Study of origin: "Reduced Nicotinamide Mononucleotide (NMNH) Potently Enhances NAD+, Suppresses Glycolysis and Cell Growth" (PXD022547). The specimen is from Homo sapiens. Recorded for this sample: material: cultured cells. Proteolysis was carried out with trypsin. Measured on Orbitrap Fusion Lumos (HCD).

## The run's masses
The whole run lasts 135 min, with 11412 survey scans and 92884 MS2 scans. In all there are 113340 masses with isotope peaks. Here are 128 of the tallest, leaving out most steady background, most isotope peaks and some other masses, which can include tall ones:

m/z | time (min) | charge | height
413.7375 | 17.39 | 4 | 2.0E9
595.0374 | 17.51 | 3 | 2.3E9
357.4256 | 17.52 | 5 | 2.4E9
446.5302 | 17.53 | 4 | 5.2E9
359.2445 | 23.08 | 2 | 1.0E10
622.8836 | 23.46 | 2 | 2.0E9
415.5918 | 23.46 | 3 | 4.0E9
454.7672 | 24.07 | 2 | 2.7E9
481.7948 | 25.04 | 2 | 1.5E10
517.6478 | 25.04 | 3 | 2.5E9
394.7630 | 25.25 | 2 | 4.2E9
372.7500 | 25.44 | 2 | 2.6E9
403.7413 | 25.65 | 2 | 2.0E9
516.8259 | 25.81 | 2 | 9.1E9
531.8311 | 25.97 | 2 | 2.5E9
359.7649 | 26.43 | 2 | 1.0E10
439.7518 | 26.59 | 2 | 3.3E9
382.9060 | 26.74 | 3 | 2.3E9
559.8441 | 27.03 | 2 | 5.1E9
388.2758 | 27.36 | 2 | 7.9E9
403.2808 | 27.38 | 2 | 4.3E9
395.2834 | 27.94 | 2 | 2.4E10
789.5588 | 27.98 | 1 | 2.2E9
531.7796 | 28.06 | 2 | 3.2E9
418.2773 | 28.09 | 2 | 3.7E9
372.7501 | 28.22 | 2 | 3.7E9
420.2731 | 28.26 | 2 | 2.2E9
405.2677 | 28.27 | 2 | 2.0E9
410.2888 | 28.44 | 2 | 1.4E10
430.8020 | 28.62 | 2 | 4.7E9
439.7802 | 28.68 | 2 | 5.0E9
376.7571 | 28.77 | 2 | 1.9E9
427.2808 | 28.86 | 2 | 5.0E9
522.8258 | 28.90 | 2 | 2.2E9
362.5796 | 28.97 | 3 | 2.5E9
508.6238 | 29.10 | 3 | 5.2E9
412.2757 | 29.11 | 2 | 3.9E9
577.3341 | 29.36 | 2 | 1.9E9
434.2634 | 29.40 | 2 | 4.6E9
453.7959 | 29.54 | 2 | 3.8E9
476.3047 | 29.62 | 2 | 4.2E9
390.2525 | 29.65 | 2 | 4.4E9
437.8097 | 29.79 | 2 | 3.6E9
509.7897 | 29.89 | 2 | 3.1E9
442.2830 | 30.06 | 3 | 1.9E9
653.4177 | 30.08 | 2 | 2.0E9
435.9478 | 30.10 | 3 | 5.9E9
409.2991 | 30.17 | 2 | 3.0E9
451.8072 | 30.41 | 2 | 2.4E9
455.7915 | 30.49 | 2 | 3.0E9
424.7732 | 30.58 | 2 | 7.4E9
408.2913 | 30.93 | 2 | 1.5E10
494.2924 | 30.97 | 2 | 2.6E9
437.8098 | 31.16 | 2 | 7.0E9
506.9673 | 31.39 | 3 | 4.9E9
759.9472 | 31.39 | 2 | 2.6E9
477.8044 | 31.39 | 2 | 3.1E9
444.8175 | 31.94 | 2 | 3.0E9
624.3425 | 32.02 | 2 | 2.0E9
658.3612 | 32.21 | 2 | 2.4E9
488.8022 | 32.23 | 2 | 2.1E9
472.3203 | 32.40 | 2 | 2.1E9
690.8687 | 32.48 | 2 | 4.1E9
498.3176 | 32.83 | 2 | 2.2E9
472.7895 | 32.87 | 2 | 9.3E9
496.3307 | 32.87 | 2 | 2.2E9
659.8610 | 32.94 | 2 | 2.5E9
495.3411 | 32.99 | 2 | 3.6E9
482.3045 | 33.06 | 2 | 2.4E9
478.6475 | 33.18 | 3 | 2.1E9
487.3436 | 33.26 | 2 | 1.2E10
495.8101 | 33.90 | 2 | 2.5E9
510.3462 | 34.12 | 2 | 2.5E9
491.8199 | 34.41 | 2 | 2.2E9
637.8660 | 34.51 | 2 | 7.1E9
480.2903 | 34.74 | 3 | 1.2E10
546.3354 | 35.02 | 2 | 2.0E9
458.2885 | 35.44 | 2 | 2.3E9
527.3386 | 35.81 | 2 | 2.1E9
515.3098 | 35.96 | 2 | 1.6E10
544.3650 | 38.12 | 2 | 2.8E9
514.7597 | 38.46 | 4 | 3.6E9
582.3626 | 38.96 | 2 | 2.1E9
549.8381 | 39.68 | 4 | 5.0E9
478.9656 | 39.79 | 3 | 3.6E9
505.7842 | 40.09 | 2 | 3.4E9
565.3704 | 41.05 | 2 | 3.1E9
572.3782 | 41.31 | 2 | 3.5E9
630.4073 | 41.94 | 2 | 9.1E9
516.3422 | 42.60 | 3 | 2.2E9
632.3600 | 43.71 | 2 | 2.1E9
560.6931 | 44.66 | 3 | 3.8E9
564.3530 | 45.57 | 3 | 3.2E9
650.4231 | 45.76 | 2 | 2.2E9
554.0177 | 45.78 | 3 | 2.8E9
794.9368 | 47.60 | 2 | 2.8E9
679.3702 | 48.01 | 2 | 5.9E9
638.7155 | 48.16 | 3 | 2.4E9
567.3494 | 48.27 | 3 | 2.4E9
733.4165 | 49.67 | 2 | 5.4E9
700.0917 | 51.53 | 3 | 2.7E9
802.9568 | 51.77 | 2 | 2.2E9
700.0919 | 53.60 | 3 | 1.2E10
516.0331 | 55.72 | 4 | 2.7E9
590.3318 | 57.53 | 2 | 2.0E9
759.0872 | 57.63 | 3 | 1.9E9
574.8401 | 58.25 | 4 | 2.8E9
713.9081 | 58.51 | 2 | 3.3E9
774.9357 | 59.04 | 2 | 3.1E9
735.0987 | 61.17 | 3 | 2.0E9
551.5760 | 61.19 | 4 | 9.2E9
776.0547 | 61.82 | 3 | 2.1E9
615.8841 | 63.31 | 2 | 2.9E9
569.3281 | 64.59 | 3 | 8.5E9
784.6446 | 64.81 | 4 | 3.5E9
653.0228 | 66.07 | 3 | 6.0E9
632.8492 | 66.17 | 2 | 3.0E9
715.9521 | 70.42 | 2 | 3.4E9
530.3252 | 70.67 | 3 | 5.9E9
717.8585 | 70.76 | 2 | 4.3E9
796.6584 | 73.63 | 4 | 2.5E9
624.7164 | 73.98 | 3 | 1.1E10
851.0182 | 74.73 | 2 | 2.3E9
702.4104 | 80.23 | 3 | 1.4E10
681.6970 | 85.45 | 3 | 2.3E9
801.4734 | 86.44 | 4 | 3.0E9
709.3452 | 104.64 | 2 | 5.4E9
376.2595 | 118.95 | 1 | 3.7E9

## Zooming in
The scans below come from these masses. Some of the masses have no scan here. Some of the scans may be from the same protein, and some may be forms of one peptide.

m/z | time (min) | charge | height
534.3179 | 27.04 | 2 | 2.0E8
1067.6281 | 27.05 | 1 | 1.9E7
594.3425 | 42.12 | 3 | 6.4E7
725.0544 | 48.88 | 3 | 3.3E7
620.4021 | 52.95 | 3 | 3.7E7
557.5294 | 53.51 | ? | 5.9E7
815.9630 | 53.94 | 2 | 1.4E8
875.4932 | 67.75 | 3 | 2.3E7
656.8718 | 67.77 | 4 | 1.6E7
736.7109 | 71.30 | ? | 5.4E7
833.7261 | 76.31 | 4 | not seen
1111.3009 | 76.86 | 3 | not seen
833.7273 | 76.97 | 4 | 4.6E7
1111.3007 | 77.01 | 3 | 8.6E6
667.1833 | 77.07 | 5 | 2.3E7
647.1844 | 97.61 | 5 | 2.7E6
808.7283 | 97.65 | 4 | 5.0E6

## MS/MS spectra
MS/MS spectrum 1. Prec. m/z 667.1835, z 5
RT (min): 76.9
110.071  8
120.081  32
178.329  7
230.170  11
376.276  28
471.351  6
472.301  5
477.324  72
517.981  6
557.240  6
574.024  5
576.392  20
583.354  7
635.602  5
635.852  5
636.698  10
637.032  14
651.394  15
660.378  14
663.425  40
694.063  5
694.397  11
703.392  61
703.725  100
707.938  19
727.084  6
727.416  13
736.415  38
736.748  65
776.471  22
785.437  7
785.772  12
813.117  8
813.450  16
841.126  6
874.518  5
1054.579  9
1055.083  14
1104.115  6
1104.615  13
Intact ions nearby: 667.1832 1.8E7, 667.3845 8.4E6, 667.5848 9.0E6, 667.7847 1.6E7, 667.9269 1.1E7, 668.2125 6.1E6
Sequences that fit:
  (+229.16)-K(+229.16)QLDSTIGIHPVC(+57.02)AEVFTTLSVTK(+229.16) [confident, 99%]
From: Thioredoxin reductase 1, cytoplasmic (TXNRD1, Q16881)
Fragment assignments:
110.071  8 "imm(H)"
120.081  32 "imm(F)"
178.329  7 "n/a"
230.170  11 "tag ion"
376.276  28 "y1"
471.351  6 "n/a"
472.301  5 "b4++"
477.324  72 "y2"
517.981  6 "b10+++"
557.240  6 "PVC(+57.02)AE internal"
574.024  5 "n/a"
576.392  20 "y3"
583.354  7 "b12+++"
635.602  5 "n/a"
635.852  5 "n/a"
636.698  10 "b13+++"
637.032  14 "b13+++ isotope"
651.394  15 "b8++"
660.378  14 "b14+++"
663.425  40 "y4"
694.063  5 "n/a"
694.397  11 "n/a"
703.392  61 "b15+++"
703.725  100 "b15+++ isotope"
707.938  19 "b9++"
727.084  6 "n/a"
727.416  13 "n/a"
736.415  38 "b16+++"
736.748  65 "b16+++ isotope"
776.471  22 "b10++"
785.437  7 "b17+++"
785.772  12 "b17+++ isotope"
813.117  8 "n/a"
813.450  16 "n/a"
841.126  6 "n/a"
874.518  5 "n/a"
1054.579  9 "b15++"
1055.083  14 "b15++ isotope"
1104.115  6 "b16++"
1104.615  13 "b16++ isotope"

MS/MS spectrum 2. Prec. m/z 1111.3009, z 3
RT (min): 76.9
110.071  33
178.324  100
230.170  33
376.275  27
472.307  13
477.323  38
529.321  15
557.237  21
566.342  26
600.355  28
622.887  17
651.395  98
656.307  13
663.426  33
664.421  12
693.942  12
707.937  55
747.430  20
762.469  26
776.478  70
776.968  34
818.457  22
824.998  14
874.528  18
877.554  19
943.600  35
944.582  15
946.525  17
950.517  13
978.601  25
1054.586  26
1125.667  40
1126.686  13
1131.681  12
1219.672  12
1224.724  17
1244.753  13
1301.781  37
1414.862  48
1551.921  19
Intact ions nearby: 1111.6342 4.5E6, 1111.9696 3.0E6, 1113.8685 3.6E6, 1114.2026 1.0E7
Same neutral mass as scan 1, at another charge and at about the same time. Recurring here: scan 1's b4++, b8++, b9++, b10++, b15++, y1, y2 and y4.
Sequences that fit:
  (+229.16)-K(+229.16)QLDSTIGIHPVC(+57.02)AEVFTTLSVTK(+229.16) [confident, 99%]
From: Thioredoxin reductase 1, cytoplasmic (TXNRD1, Q16881)
Fragment assignments:
110.071  33 "imm(H)"
178.324  100 "n/a"
230.170  33 "tag ion"
376.275  27 "y1"
472.307  13 "b4++"
477.323  38 "y2"
529.321  15 "n/a"
557.237  21 "PVC(+57.02)AE internal"
566.342  26 "b6++"
600.355  28 "n/a"
622.887  17 "b7++"
651.395  98 "b8++"
656.307  13 "PVC(+57.02)AEV internal"
663.426  33 "y4"
664.421  12 "n/a"
693.942  12 "n/a"
707.937  55 "b9++"
747.430  20 "n/a"
762.469  26 "n/a"
776.478  70 "b10++"
776.968  34 "n/a"
818.457  22 "n/a"
824.998  14 "b11++"
874.528  18 "b12++"
877.554  19 "y6"
943.600  35 "b4"
944.582  15 "n/a"
946.525  17 "n/a"
950.517  13 "y15-H2O++"
978.601  25 "y7"
1054.586  26 "b15++"
1125.667  40 "y8"
1126.686  13 "n/a"
1131.681  12 "b6"
1219.672  12 "b18-NH3++"
1224.724  17 "y9"
1244.753  13 "b7"
1301.781  37 "b8"
1414.862  48 "b9"
1551.921  19 "b10"

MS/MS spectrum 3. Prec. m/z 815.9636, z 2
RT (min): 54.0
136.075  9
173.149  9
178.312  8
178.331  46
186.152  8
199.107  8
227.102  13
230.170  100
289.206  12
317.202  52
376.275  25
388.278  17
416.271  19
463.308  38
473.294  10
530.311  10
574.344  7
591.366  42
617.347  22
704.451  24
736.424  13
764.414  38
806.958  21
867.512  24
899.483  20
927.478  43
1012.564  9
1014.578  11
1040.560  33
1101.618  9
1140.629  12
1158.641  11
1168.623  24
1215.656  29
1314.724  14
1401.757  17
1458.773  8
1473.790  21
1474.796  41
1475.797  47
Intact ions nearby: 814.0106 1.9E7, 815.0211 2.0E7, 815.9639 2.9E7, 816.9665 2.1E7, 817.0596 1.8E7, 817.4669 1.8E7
Sequences that fit:
  (+229.16)-SVGGSFYLQSK(+229.16) [confident, 99%]
From: Isoform 3 of Coronin-7 (CORO7, P57737-3) (or a close relative)
Fragment assignments:
136.075  9 "imm(Y)"
173.149  9 "n/a"
178.312  8 "n/a"
178.331  46 "n/a"
186.152  8 "n/a"
199.107  8 "n/a"
227.102  13 "n/a"
230.170  100 "tag ion"
289.206  12 "a1"
317.202  52 "b1"
376.275  25 "y1"
388.278  17 "a2"
416.271  19 "b2"
463.308  38 "y2"
473.294  10 "b3"
530.311  10 "b4"
574.344  7 "y3-NH3"
591.366  42 "y3"
617.347  22 "b5"
704.451  24 "y4"
736.424  13 "a6"
764.414  38 "b6"
806.958  21 "precursor-H2O++"
867.512  24 "y5"
899.483  20 "a7"
927.478  43 "b7"
1012.564  9 "a8"
1014.578  11 "y6"
1040.560  33 "b8"
1101.618  9 "y7"
1140.629  12 "y8-H2O"
1158.641  11 "y8"
1168.623  24 "b9"
1215.656  29 "y9"
1314.724  14 "y10"
1401.757  17 "n/a"
1458.773  8 "n/a"
1473.790  21 "n/a"
1474.796  41 "n/a"
1475.797  47 "n/a"

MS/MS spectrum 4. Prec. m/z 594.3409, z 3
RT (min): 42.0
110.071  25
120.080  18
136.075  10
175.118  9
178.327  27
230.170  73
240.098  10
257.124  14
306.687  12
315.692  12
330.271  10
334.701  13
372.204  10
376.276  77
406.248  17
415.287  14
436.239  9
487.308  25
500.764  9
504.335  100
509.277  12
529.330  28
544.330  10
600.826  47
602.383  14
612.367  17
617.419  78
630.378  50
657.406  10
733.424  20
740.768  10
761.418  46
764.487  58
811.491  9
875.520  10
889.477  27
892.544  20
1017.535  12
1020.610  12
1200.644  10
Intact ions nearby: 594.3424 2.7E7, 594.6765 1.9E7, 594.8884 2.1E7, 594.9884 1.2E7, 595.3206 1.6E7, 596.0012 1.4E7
Sequences that fit:
  K(+229.16)GNTMQQFLQK(+229.16) [probable, 90%]
  (+229.16)-KGNTMQQFLQK(+229.16) [unlikely, 5%]
The fragments leave the site open.
From: Protein FAM50A (FAM50A, Q14320)
Fragment assignments under the best match:
110.071  25 "n/a"
120.080  18 "imm(F)"
136.075  10 "n/a"
175.118  9 "n/a"
178.327  27 "n/a"
230.170  73 "tag ion"
240.098  10 "n/a"
257.124  14 "QQ internal"
306.687  12 "b4-H2O++"
315.692  12 "b4++"
330.271  10 "a1"
334.701  13 "n/a"
372.204  10 "b5-H2O++"
376.276  77 "y1"
406.248  17 "n/a"
415.287  14 "b2"
436.239  9 "b6-H2O++"
487.308  25 "y2-NH3"
500.764  9 "n/a"
504.335  100 "y2"
509.277  12 "b7++"
529.330  28 "b3"
544.330  10 "n/a"
600.826  47 "n/a"
602.383  14 "a4"
612.367  17 "b4-H2O"
617.419  78 "y3"
630.378  50 "b4"
657.406  10 "n/a"
733.424  20 "a5"
740.768  10 "n/a"
761.418  46 "b5"
764.487  58 "y4"
811.491  9 "n/a"
875.520  10 "y5-NH3"
889.477  27 "b6"
892.544  20 "y5"
1017.535  12 "b7"
1020.610  12 "y6"
1200.644  10 "n/a"

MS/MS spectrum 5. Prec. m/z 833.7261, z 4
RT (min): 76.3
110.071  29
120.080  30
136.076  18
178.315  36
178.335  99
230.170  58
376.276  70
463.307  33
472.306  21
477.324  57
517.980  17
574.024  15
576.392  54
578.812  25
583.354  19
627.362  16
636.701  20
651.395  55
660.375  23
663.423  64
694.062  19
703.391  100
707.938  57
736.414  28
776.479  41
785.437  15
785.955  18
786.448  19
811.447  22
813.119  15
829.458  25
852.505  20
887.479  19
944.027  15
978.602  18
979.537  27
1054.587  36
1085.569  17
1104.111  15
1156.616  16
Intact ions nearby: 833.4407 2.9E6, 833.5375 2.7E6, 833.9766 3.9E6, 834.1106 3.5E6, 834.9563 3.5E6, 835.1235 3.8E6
Same neutral mass as scan 2, at another charge. Shared peaks include that scan's b4++, b8++, b9++, b15++, y1, y2, y4 and y7.
Sequences that fit:
  (+229.16)-K(+229.16)QLDSTIGIHPVC(+57.02)AEVFTTLSVTK(+229.16) [confident, 99%]
From: Thioredoxin reductase 1, cytoplasmic (TXNRD1, Q16881)
Fragment assignments:
110.071  29 "imm(H)"
120.080  30 "imm(F)"
136.076  18 "n/a"
178.315  36 "n/a"
178.335  99 "n/a"
230.170  58 "tag ion"
376.276  70 "y1"
463.307  33 "n/a"
472.306  21 "b4++"
477.324  57 "y2"
517.980  17 "b10+++"
574.024  15 "n/a"
576.392  54 "y3"
578.812  25 "n/a"
583.354  19 "b12+++"
627.362  16 "n/a"
636.701  20 "b13+++"
651.395  55 "b8++"
660.375  23 "b14+++"
663.423  64 "y4"
694.062  19 "n/a"
703.391  100 "b15+++"
707.938  57 "b9++"
736.414  28 "b16+++"
776.479  41 "n/a"
785.437  15 "b17+++"
785.955  18 "n/a"
786.448  19 "n/a"
811.447  22 "n/a"
813.119  15 "n/a"
829.458  25 "n/a"
852.505  20 "n/a"
887.479  19 "n/a"
944.027  15 "n/a"
978.602  18 "y7"
979.537  27 "n/a"
1054.587  36 "b15++"
1085.569  17 "n/a"
1104.111  15 "b16++"
1156.616  16 "n/a"

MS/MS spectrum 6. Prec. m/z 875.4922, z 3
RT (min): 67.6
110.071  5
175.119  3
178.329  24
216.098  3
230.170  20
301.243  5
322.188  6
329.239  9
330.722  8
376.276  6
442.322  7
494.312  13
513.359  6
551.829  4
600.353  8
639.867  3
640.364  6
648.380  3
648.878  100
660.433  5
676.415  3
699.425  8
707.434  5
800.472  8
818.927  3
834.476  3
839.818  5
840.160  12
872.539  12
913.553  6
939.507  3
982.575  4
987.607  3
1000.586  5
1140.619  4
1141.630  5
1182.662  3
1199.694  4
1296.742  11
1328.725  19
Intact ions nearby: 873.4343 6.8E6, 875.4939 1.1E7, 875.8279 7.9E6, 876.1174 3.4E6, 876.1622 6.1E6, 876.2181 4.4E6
Sequences that fit:
  (+229.16)-VLAGETLSVNDPPDVLDRQK(+229.16) [confident, 99%]
From: Interleukin enhancer-binding factor 3 (ILF3, Q12906)
Fragment assignments:
110.071  5 "n/a"
175.119  3 "n/a"
178.329  24 "n/a"
216.098  3 "n/a"
230.170  20 "tag ion"
301.243  5 "a1"
322.188  6 "n/a"
329.239  9 "b1"
330.722  8 "y3++"
376.276  6 "y1"
442.322  7 "b2"
494.312  13 "y6++"
513.359  6 "b3"
551.829  4 "y7++"
600.353  8 "y8++"
639.867  3 "y9-H2O++"
640.364  6 "y9-NH3++"
648.380  3 "n/a"
648.878  100 "y9++"
660.433  5 "y3"
676.415  3 "n/a"
699.425  8 "b5"
707.434  5 "n/a"
800.472  8 "b6"
818.927  3 "n/a"
834.476  3 "n/a"
839.818  5 "n/a"
840.160  12 "n/a"
872.539  12 "n/a"
913.553  6 "b7"
939.507  3 "n/a"
982.575  4 "b8-H2O"
987.607  3 "y6"
1000.586  5 "b8"
1140.619  4 "n/a"
1141.630  5 "n/a"
1182.662  3 "y8-NH3"
1199.694  4 "y8"
1296.742  11 "y9"
1328.725  19 "b11"

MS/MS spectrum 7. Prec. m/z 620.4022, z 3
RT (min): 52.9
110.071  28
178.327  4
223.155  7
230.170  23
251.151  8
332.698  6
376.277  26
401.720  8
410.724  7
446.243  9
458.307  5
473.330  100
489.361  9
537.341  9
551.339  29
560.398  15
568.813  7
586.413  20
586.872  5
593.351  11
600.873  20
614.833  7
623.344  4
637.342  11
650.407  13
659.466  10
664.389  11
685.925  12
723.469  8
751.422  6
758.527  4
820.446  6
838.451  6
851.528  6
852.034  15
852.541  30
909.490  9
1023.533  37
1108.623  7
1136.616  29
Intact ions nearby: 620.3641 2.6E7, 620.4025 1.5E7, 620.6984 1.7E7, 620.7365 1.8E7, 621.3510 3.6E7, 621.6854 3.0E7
Sequences that fit:
  (+229.16)-NK(+229.16)LTGEVVALK(+229.16) [confident, 99%]
From: Cyclin-dependent kinase 2 (CDK2, P24941)
Fragment assignments:
110.071  28 "n/a"
178.327  4 "n/a"
223.155  7 "n/a"
230.170  23 "tag ion"
251.151  8 "n/a"
332.698  6 "n/a"
376.277  26 "y1"
401.720  8 "n/a"
410.724  7 "n/a"
446.243  9 "n/a"
458.307  5 "b4++"
473.330  100 "n/a"
489.361  9 "y2"
537.341  9 "n/a"
551.339  29 "b6++"
560.398  15 "y3"
568.813  7 "n/a"
586.413  20 "n/a"
586.872  5 "n/a"
593.351  11 "n/a"
600.873  20 "b7++"
614.833  7 "n/a"
623.344  4 "n/a"
637.342  11 "n/a"
650.407  13 "b8++"
659.466  10 "y4"
664.389  11 "n/a"
685.925  12 "b9++"
723.469  8 "n/a"
751.422  6 "n/a"
758.527  4 "n/a"
820.446  6 "n/a"
838.451  6 "n/a"
851.528  6 "n/a"
852.034  15 "n/a"
852.541  30 "n/a"
909.490  9 "n/a"
1023.533  37 "n/a"
1108.623  7 "n/a"
1136.616  29 "n/a"

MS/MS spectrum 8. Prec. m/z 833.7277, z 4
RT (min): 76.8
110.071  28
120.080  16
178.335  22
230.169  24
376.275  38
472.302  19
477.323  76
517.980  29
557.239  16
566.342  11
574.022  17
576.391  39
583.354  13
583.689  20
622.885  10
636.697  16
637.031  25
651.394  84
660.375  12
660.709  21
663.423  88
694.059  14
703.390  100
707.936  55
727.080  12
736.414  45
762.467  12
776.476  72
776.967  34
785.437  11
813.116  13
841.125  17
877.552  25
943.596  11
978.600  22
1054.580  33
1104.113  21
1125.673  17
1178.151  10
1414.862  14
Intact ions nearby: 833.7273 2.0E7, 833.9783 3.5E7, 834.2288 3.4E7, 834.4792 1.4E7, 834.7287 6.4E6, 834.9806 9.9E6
The same neutral mass as scan 1, at another charge and at about the same time. Recurring here: that scan's b15+++, b16++, b16+++, b17+++, y1, y2, y3 and y4.
Sequences that fit:
  (+229.16)-K(+229.16)QLDSTIGIHPVC(+57.02)AEVFTTLSVTK(+229.16) [confident, 99%]
From: Thioredoxin reductase 1, cytoplasmic (TXNRD1, Q16881)
Fragment assignments:
110.071  28 "imm(H)"
120.080  16 "imm(F)"
178.335  22 "n/a"
230.169  24 "tag ion"
376.275  38 "y1"
472.302  19 "b4++"
477.323  76 "y2"
517.980  29 "b10+++"
557.239  16 "PVC(+57.02)AE internal"
566.342  11 "b6++"
574.022  17 "n/a"
576.391  39 "y3"
583.354  13 "b12+++"
583.689  20 "b12+++ isotope"
622.885  10 "b7++"
636.697  16 "b13+++"
637.031  25 "b13+++ isotope"
651.394  84 "b8++"
660.375  12 "b14+++"
660.709  21 "b14+++ isotope"
663.423  88 "y4"
694.059  14 "n/a"
703.390  100 "b15+++"
707.936  55 "b9++"
727.080  12 "n/a"
736.414  45 "b16+++"
762.467  12 "n/a"
776.476  72 "n/a"
776.967  34 "n/a"
785.437  11 "b17+++"
813.116  13 "n/a"
841.125  17 "n/a"
877.552  25 "y6"
943.596  11 "b4"
978.600  22 "y7"
1054.580  33 "b15++"
1104.113  21 "b16++"
1125.673  17 "y8"
1178.151  10 "n/a"
1414.862  14 "b9"

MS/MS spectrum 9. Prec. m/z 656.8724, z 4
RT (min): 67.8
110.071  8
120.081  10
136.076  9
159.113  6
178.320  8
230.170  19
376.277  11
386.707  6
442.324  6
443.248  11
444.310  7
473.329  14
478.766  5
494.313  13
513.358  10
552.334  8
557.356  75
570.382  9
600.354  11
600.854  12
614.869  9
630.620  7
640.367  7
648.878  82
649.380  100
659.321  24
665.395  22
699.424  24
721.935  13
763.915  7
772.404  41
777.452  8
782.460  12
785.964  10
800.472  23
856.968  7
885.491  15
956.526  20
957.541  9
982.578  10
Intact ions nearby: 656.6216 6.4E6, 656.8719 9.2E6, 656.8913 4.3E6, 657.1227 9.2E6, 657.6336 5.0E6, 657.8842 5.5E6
The same neutral mass as scan 6, at another charge and at about the same time. The peaks in common include that scan's b2, b3, b5, b6, y1, y6++, y8++ and y9++.
Sequences that fit:
  (+229.16)-VLAGETLSVNDPPDVLDRQK(+229.16) [probable, 90%]
From: Interleukin enhancer-binding factor 3 (ILF3, Q12906)
Fragment assignments:
110.071  8 "n/a"
120.081  10 "n/a"
136.076  9 "n/a"
159.113  6 "n/a"
178.320  8 "n/a"
230.170  19 "tag ion"
376.277  11 "y1"
386.707  6 "n/a"
442.324  6 "b2"
443.248  11 "n/a"
444.310  7 "n/a"
473.329  14 "n/a"
478.766  5 "n/a"
494.313  13 "y6++"
513.358  10 "b3"
552.334  8 "n/a"
557.356  75 "n/a"
570.382  9 "b4"
600.354  11 "y8++"
600.854  12 "y8++ isotope"
614.869  9 "n/a"
630.620  7 "n/a"
640.367  7 "y9-NH3++"
648.878  82 "y9++"
649.380  100 "y9++ isotope"
659.321  24 "n/a"
665.395  22 "n/a"
699.424  24 "b5"
721.935  13 "n/a"
763.915  7 "n/a"
772.404  41 "n/a"
777.452  8 "n/a"
782.460  12 "b6-H2O"
785.964  10 "n/a"
800.472  23 "b6"
856.968  7 "n/a"
885.491  15 "n/a"
956.526  20 "n/a"
957.541  9 "n/a"
982.578  10 "b8-H2O"

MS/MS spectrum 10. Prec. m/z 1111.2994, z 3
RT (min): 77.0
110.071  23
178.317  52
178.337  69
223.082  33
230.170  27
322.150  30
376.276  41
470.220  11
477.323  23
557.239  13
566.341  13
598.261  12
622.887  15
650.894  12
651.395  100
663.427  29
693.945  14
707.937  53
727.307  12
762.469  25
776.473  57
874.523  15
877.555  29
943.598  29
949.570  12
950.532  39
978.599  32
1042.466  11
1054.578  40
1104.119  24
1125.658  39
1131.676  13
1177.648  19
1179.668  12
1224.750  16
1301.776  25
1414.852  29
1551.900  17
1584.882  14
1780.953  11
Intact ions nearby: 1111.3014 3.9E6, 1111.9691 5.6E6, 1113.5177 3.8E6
Same neutral mass as scan 5, at another charge. The peaks in common include that scan's b8++, b9++, b15++, b16++, y1, y2, y4 and y7.
Sequences that fit:
  (+229.16)-K(+229.16)QLDSTIGIHPVC(+57.02)AEVFTTLSVTK(+229.16) [confident, 99%]
From: Thioredoxin reductase 1, cytoplasmic (TXNRD1, Q16881)
Fragment assignments:
110.071  23 "imm(H)"
178.317  52 "n/a"
178.337  69 "n/a"
223.082  33 "n/a"
230.170  27 "tag ion"
322.150  30 "n/a"
376.276  41 "y1"
470.220  11 "n/a"
477.323  23 "y2"
557.239  13 "PVC(+57.02)AE internal"
566.341  13 "b6++"
598.261  12 "n/a"
622.887  15 "b7++"
650.894  12 "n/a"
651.395  100 "b8++"
663.427  29 "y4"
693.945  14 "n/a"
707.937  53 "b9++"
727.307  12 "n/a"
762.469  25 "n/a"
776.473  57 "b10++"
874.523  15 "b12++"
877.555  29 "y6"
943.598  29 "b4"
949.570  12 "n/a"
950.532  39 "y15-H2O++"
978.599  32 "y7"
1042.466  11 "n/a"
1054.578  40 "b15++"
1104.119  24 "b16++"
1125.658  39 "y8"
1131.676  13 "b6"
1177.648  19 "b17++"
1179.668  12 "n/a"
1224.750  16 "y9"
1301.776  25 "b8"
1414.852  29 "b9"
1551.900  17 "b10"
1584.882  14 "n/a"
1780.953  11 "y14"

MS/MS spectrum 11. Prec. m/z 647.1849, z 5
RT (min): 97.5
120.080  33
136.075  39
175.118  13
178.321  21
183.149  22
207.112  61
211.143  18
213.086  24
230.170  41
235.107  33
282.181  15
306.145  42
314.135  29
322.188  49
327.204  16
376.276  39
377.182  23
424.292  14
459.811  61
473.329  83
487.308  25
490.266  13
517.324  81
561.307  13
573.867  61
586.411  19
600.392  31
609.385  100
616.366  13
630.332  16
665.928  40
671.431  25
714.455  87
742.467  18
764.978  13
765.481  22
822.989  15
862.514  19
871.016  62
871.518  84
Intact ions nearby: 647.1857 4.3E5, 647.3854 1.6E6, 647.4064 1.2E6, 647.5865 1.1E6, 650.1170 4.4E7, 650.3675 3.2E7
Sequences that fit:
  AYAALAALEK(+229.16)LFPDTPLALDANK(+229.16)K(+229.16) [confident, 99%]
From: Interleukin enhancer-binding factor 3 (ILF3, Q12906)
Fragment assignments:
120.080  33 "imm(F)"
136.075  39 "imm(Y)"
175.118  13 "n/a"
178.321  21 "n/a"
183.149  22 "PL-CO internal"
207.112  61 "a2"
211.143  18 "PL internal"
213.086  24 "PD internal"
230.170  41 "tag ion"
235.107  33 "b2"
282.181  15 "PLA internal"
306.145  42 "b3"
314.135  29 "PDT internal"
322.188  49 "n/a"
327.204  16 "AALA internal"
376.276  39 "y1"
377.182  23 "b4"
424.292  14 "y3++"
459.811  61 "y4++"
473.329  83 "n/a"
487.308  25 "EK(+229.16) internal"
490.266  13 "b5"
517.324  81 "y5++"
561.307  13 "b6"
573.867  61 "y6++"
586.411  19 "n/a"
600.392  31 "LEK(+229.16) internal"
609.385  100 "y7++"
616.366  13 "b10++"
630.332  16 "n/a"
665.928  40 "y8++"
671.431  25 "ALEK(+229.16) internal"
714.455  87 "y9++"
742.467  18 "n/a"
764.978  13 "y10++"
765.481  22 "y10++ isotope"
822.989  15 "n/a"
862.514  19 "n/a"
871.016  62 "y12++"
871.518  84 "y12++ isotope"

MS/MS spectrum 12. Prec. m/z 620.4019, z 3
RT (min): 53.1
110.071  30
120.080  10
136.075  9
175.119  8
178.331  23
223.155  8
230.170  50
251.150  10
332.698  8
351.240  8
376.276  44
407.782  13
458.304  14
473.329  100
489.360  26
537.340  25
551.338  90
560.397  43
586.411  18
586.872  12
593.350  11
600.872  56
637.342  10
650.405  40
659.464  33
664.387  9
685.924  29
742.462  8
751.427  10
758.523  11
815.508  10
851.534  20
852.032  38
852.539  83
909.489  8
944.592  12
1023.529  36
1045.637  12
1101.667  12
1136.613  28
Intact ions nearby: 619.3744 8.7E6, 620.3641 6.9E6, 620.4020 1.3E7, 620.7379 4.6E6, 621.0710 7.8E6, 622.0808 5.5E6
Same precursor as scan 7 and at about the same time. The peaks in common include scan 7's b6++, b7++, b8++, b9++, y1, y2, y3 and y4.
Sequences that fit:
  (+229.16)-NK(+229.16)LTGEVVALK(+229.16) [confident, 99%]
From: Cyclin-dependent kinase 2 (CDK2, P24941)
Fragment assignments:
110.071  30 "n/a"
120.080  10 "n/a"
136.075  9 "n/a"
175.119  8 "n/a"
178.331  23 "n/a"
223.155  8 "n/a"
230.170  50 "tag ion"
251.150  10 "n/a"
332.698  8 "n/a"
351.240  8 "b2++"
376.276  44 "y1"
407.782  13 "b3++"
458.304  14 "b4++"
473.329  100 "n/a"
489.360  26 "y2"
537.340  25 "n/a"
551.338  90 "b6++"
560.397  43 "y3"
586.411  18 "n/a"
586.872  12 "n/a"
593.350  11 "n/a"
600.872  56 "b7++"
637.342  10 "n/a"
650.405  40 "b8++"
659.464  33 "y4"
664.387  9 "n/a"
685.924  29 "b9++"
742.462  8 "b10++"
751.427  10 "n/a"
758.523  11 "n/a"
815.508  10 "n/a"
851.534  20 "n/a"
852.032  38 "n/a"
852.539  83 "n/a"
909.489  8 "n/a"
944.592  12 "y7"
1023.529  36 "n/a"
1045.637  12 "y8"
1101.667  12 "b6"
1136.613  28 "n/a"

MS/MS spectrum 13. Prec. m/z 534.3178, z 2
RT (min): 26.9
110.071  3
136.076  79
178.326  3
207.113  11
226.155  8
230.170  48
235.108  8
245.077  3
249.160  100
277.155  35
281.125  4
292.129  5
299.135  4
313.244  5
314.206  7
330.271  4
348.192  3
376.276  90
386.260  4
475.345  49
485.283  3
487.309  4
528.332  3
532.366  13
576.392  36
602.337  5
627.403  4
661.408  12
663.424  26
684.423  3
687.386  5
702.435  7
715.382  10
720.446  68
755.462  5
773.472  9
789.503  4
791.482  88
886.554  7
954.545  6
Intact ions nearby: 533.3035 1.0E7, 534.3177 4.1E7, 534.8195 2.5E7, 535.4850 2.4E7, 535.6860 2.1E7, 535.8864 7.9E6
Sequences that fit:
  LYAGSTVK(+229.16) [confident, 99%]
From: Thioredoxin reductase 1, cytoplasmic (TXNRD1, Q16881)
Fragment assignments:
110.071  3 "n/a"
136.076  79 "imm(Y)"
178.326  3 "n/a"
207.113  11 "YA-CO internal"
226.155  8 "n/a"
230.170  48 "tag ion"
235.108  8 "YA internal"
245.077  3 "n/a"
249.160  100 "a2"
277.155  35 "b2"
281.125  4 "n/a"
292.129  5 "YAG internal"
299.135  4 "n/a"
313.244  5 "n/a"
314.206  7 "n/a"
330.271  4 "n/a"
348.192  3 "b3"
376.276  90 "y1"
386.260  4 "n/a"
475.345  49 "y2"
485.283  3 "n/a"
487.309  4 "n/a"
528.332  3 "n/a"
532.366  13 "n/a"
576.392  36 "y3"
602.337  5 "n/a"
627.403  4 "n/a"
661.408  12 "n/a"
663.424  26 "y4"
684.423  3 "n/a"
687.386  5 "n/a"
702.435  7 "y5-H2O"
715.382  10 "n/a"
720.446  68 "y5"
755.462  5 "n/a"
773.472  9 "y6-H2O"
789.503  4 "n/a"
791.482  88 "y6"
886.554  7 "n/a"
954.545  6 "y7"

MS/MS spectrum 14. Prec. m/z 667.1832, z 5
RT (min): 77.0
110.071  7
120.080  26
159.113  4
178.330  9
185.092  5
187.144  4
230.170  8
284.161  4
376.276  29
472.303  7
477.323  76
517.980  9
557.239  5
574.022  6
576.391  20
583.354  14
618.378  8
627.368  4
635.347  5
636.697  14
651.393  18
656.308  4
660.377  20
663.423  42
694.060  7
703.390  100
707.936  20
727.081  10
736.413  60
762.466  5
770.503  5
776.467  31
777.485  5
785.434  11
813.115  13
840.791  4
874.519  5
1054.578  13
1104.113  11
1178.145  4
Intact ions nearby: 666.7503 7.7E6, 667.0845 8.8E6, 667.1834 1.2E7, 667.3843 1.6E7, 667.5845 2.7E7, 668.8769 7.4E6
The same neutral mass as scan 2, at another charge and at about the same time. Recurring here: that scan's b8++, b9++, b10++, b12++, b15++, y1, y2 and y4.
Sequences that fit:
  (+229.16)-K(+229.16)QLDSTIGIHPVC(+57.02)AEVFTTLSVTK(+229.16) [confident, 99%]
From: Thioredoxin reductase 1, cytoplasmic (TXNRD1, Q16881)
Fragment assignments:
110.071  7 "imm(H)"
120.080  26 "imm(F)"
159.113  4 "n/a"
178.330  9 "n/a"
185.092  5 "n/a"
187.144  4 "n/a"
230.170  8 "tag ion"
284.161  4 "n/a"
376.276  29 "y1"
472.303  7 "b4++"
477.323  76 "y2"
517.980  9 "b10+++"
557.239  5 "PVC(+57.02)AE internal"
574.022  6 "n/a"
576.391  20 "y3"
583.354  14 "b12+++"
618.378  8 "n/a"
627.368  4 "n/a"
635.347  5 "n/a"
636.697  14 "b13+++"
651.393  18 "b8++"
656.308  4 "PVC(+57.02)AEV internal"
660.377  20 "b14+++"
663.423  42 "y4"
694.060  7 "n/a"
703.390  100 "b15+++"
707.936  20 "b9++"
727.081  10 "n/a"
736.413  60 "b16+++"
762.466  5 "n/a"
770.503  5 "n/a"
776.467  31 "b10++"
777.485  5 "n/a"
785.434  11 "b17+++"
813.115  13 "n/a"
840.791  4 "n/a"
874.519  5 "b12++"
1054.578  13 "b15++"
1104.113  11 "b16++"
1178.145  4 "n/a"

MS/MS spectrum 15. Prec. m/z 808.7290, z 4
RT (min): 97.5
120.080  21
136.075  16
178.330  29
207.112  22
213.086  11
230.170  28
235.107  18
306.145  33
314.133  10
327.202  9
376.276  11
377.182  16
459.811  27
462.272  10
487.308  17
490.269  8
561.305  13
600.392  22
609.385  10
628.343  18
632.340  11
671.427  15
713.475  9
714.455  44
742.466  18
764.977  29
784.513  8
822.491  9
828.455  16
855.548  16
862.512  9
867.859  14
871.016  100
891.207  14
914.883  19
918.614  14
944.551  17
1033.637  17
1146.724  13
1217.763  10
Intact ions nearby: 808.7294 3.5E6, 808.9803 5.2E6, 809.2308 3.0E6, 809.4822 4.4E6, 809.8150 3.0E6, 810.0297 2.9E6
Same neutral mass as scan 11, in a different charge state and at about the same time. The peaks in common include that scan's b5, b6, y1, y4++, y7++, y9++, y10++ and y12++.
Sequences that fit:
  AYAALAALEK(+229.16)LFPDTPLALDANK(+229.16)K(+229.16) [confident, 99%]
From: Interleukin enhancer-binding factor 3 (ILF3, Q12906)
Fragment assignments:
120.080  21 "imm(F)"
136.075  16 "imm(Y)"
178.330  29 "n/a"
207.112  22 "a2"
213.086  11 "PD internal"
230.170  28 "tag ion"
235.107  18 "b2"
306.145  33 "b3"
314.133  10 "PDT internal"
327.202  9 "AALA internal"
376.276  11 "y1"
377.182  16 "b4"
459.811  27 "y4++"
462.272  10 "a5"
487.308  17 "EK(+229.16) internal"
490.269  8 "b5"
561.305  13 "b6"
600.392  22 "LEK(+229.16) internal"
609.385  10 "y7++"
628.343  18 "n/a"
632.340  11 "b7"
671.427  15 "ALEK(+229.16) internal"
713.475  9 "LEK(+229.16)L internal"
714.455  44 "y9++"
742.466  18 "n/a"
764.977  29 "y10++"
784.513  8 "n/a"
822.491  9 "y11++"
828.455  16 "n/a"
855.548  16 "n/a"
862.512  9 "y12-NH3++"
867.859  14 "n/a"
871.016  100 "y12++"
891.207  14 "y18+++"
914.883  19 "y19+++"
918.614  14 "y4"
944.551  17 "y13++"
1033.637  17 "y5"
1146.724  13 "y6"
1217.763  10 "y7"

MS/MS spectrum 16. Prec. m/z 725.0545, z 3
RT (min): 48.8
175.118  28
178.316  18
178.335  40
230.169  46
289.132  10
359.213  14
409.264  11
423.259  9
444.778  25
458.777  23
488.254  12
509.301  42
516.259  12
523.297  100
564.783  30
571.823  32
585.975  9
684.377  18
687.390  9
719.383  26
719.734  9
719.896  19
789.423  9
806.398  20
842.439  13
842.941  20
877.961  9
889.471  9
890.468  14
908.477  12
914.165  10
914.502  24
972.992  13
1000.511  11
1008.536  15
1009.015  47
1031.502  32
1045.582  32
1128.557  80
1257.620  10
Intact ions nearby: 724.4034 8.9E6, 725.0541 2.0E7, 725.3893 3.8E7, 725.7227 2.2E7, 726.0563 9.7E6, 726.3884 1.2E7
Sequences that fit:
  (+229.16)-EEK(+229.16)AEPPQAMNALMR [confident, 99%]
From: Interleukin enhancer-binding factor 3 (ILF3, Q12906)
Fragment assignments:
175.118  28 "y1"
178.316  18 "n/a"
178.335  40 "n/a"
230.169  46 "tag ion"
289.132  10 "y2-NH3"
359.213  14 "b1"
409.264  11 "n/a"
423.259  9 "b3++"
444.778  25 "n/a"
458.777  23 "b4++"
488.254  12 "b2"
509.301  42 "n/a"
516.259  12 "y9++"
523.297  100 "b5++"
564.783  30 "y10++"
571.823  32 "b6++"
585.975  9 "n/a"
684.377  18 "b8++"
687.390  9 "n/a"
719.383  26 "precursor-NH3+++"
719.734  9 "n/a"
719.896  19 "b9++"
789.423  9 "n/a"
806.398  20 "y7"
842.439  13 "b11++"
842.941  20 "b11++ isotope"
877.961  9 "b12++"
889.471  9 "n/a"
890.468  14 "n/a"
908.477  12 "n/a"
914.165  10 "n/a"
914.502  24 "n/a"
972.992  13 "n/a"
1000.511  11 "n/a"
1008.536  15 "n/a"
1009.015  47 "n/a"
1031.502  32 "y9"
1045.582  32 "b5"
1128.557  80 "y10"
1257.620  10 "n/a"

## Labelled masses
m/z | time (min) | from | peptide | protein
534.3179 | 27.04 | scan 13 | LYAGSTVK(+229.16) | TXNRD1
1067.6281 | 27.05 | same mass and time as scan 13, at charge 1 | LYAGSTVK(+229.16) | TXNRD1
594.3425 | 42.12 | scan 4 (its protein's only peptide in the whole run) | K(+229.16)GNTMQQFLQK(+229.16) (site uncertain) | FAM50A (rests on one peptide)
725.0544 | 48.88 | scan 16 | (+229.16)-EEK(+229.16)AEPPQAMNALMR | ILF3
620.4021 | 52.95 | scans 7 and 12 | (+229.16)-NK(+229.16)LTGEVVALK(+229.16) | CDK2
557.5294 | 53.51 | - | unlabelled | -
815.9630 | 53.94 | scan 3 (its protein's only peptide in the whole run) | (+229.16)-SVGGSFYLQSK(+229.16) | CORO7 (or a close relative) (rests on one peptide)
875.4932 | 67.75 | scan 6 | (+229.16)-VLAGETLSVNDPPDVLDRQK(+229.16) | ILF3
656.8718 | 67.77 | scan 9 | (+229.16)-VLAGETLSVNDPPDVLDRQK(+229.16) | ILF3
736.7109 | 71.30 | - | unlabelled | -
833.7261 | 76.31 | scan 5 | (+229.16)-K(+229.16)QLDSTIGIHPVC(+57.02)AEVFTTLSVTK(+229.16) | TXNRD1
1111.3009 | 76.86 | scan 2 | (+229.16)-K(+229.16)QLDSTIGIHPVC(+57.02)AEVFTTLSVTK(+229.16) | TXNRD1
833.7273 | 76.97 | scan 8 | (+229.16)-K(+229.16)QLDSTIGIHPVC(+57.02)AEVFTTLSVTK(+229.16) | TXNRD1
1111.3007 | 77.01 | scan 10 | (+229.16)-K(+229.16)QLDSTIGIHPVC(+57.02)AEVFTTLSVTK(+229.16) | TXNRD1
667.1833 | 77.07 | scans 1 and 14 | (+229.16)-K(+229.16)QLDSTIGIHPVC(+57.02)AEVFTTLSVTK(+229.16) | TXNRD1
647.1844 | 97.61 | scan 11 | AYAALAALEK(+229.16)LFPDTPLALDANK(+229.16)K(+229.16) | ILF3
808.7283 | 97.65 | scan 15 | AYAALAALEK(+229.16)LFPDTPLALDANK(+229.16)K(+229.16) | ILF3

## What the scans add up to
- Scans 1, 2, 5, 8, 10, 13 and 14: 2 peptides of Thioredoxin reductase 1, cytoplasmic (TXNRD1, Q16881). These scans cover residues 507-514 and 613-636 of its 649 residues.
- Scans 6, 9, 11, 15 and 16: 3 peptides of Interleukin enhancer-binding factor 3 (ILF3, Q12906). These scans cover residues 183-202, 394-408 and 578-601 of its 894 residues.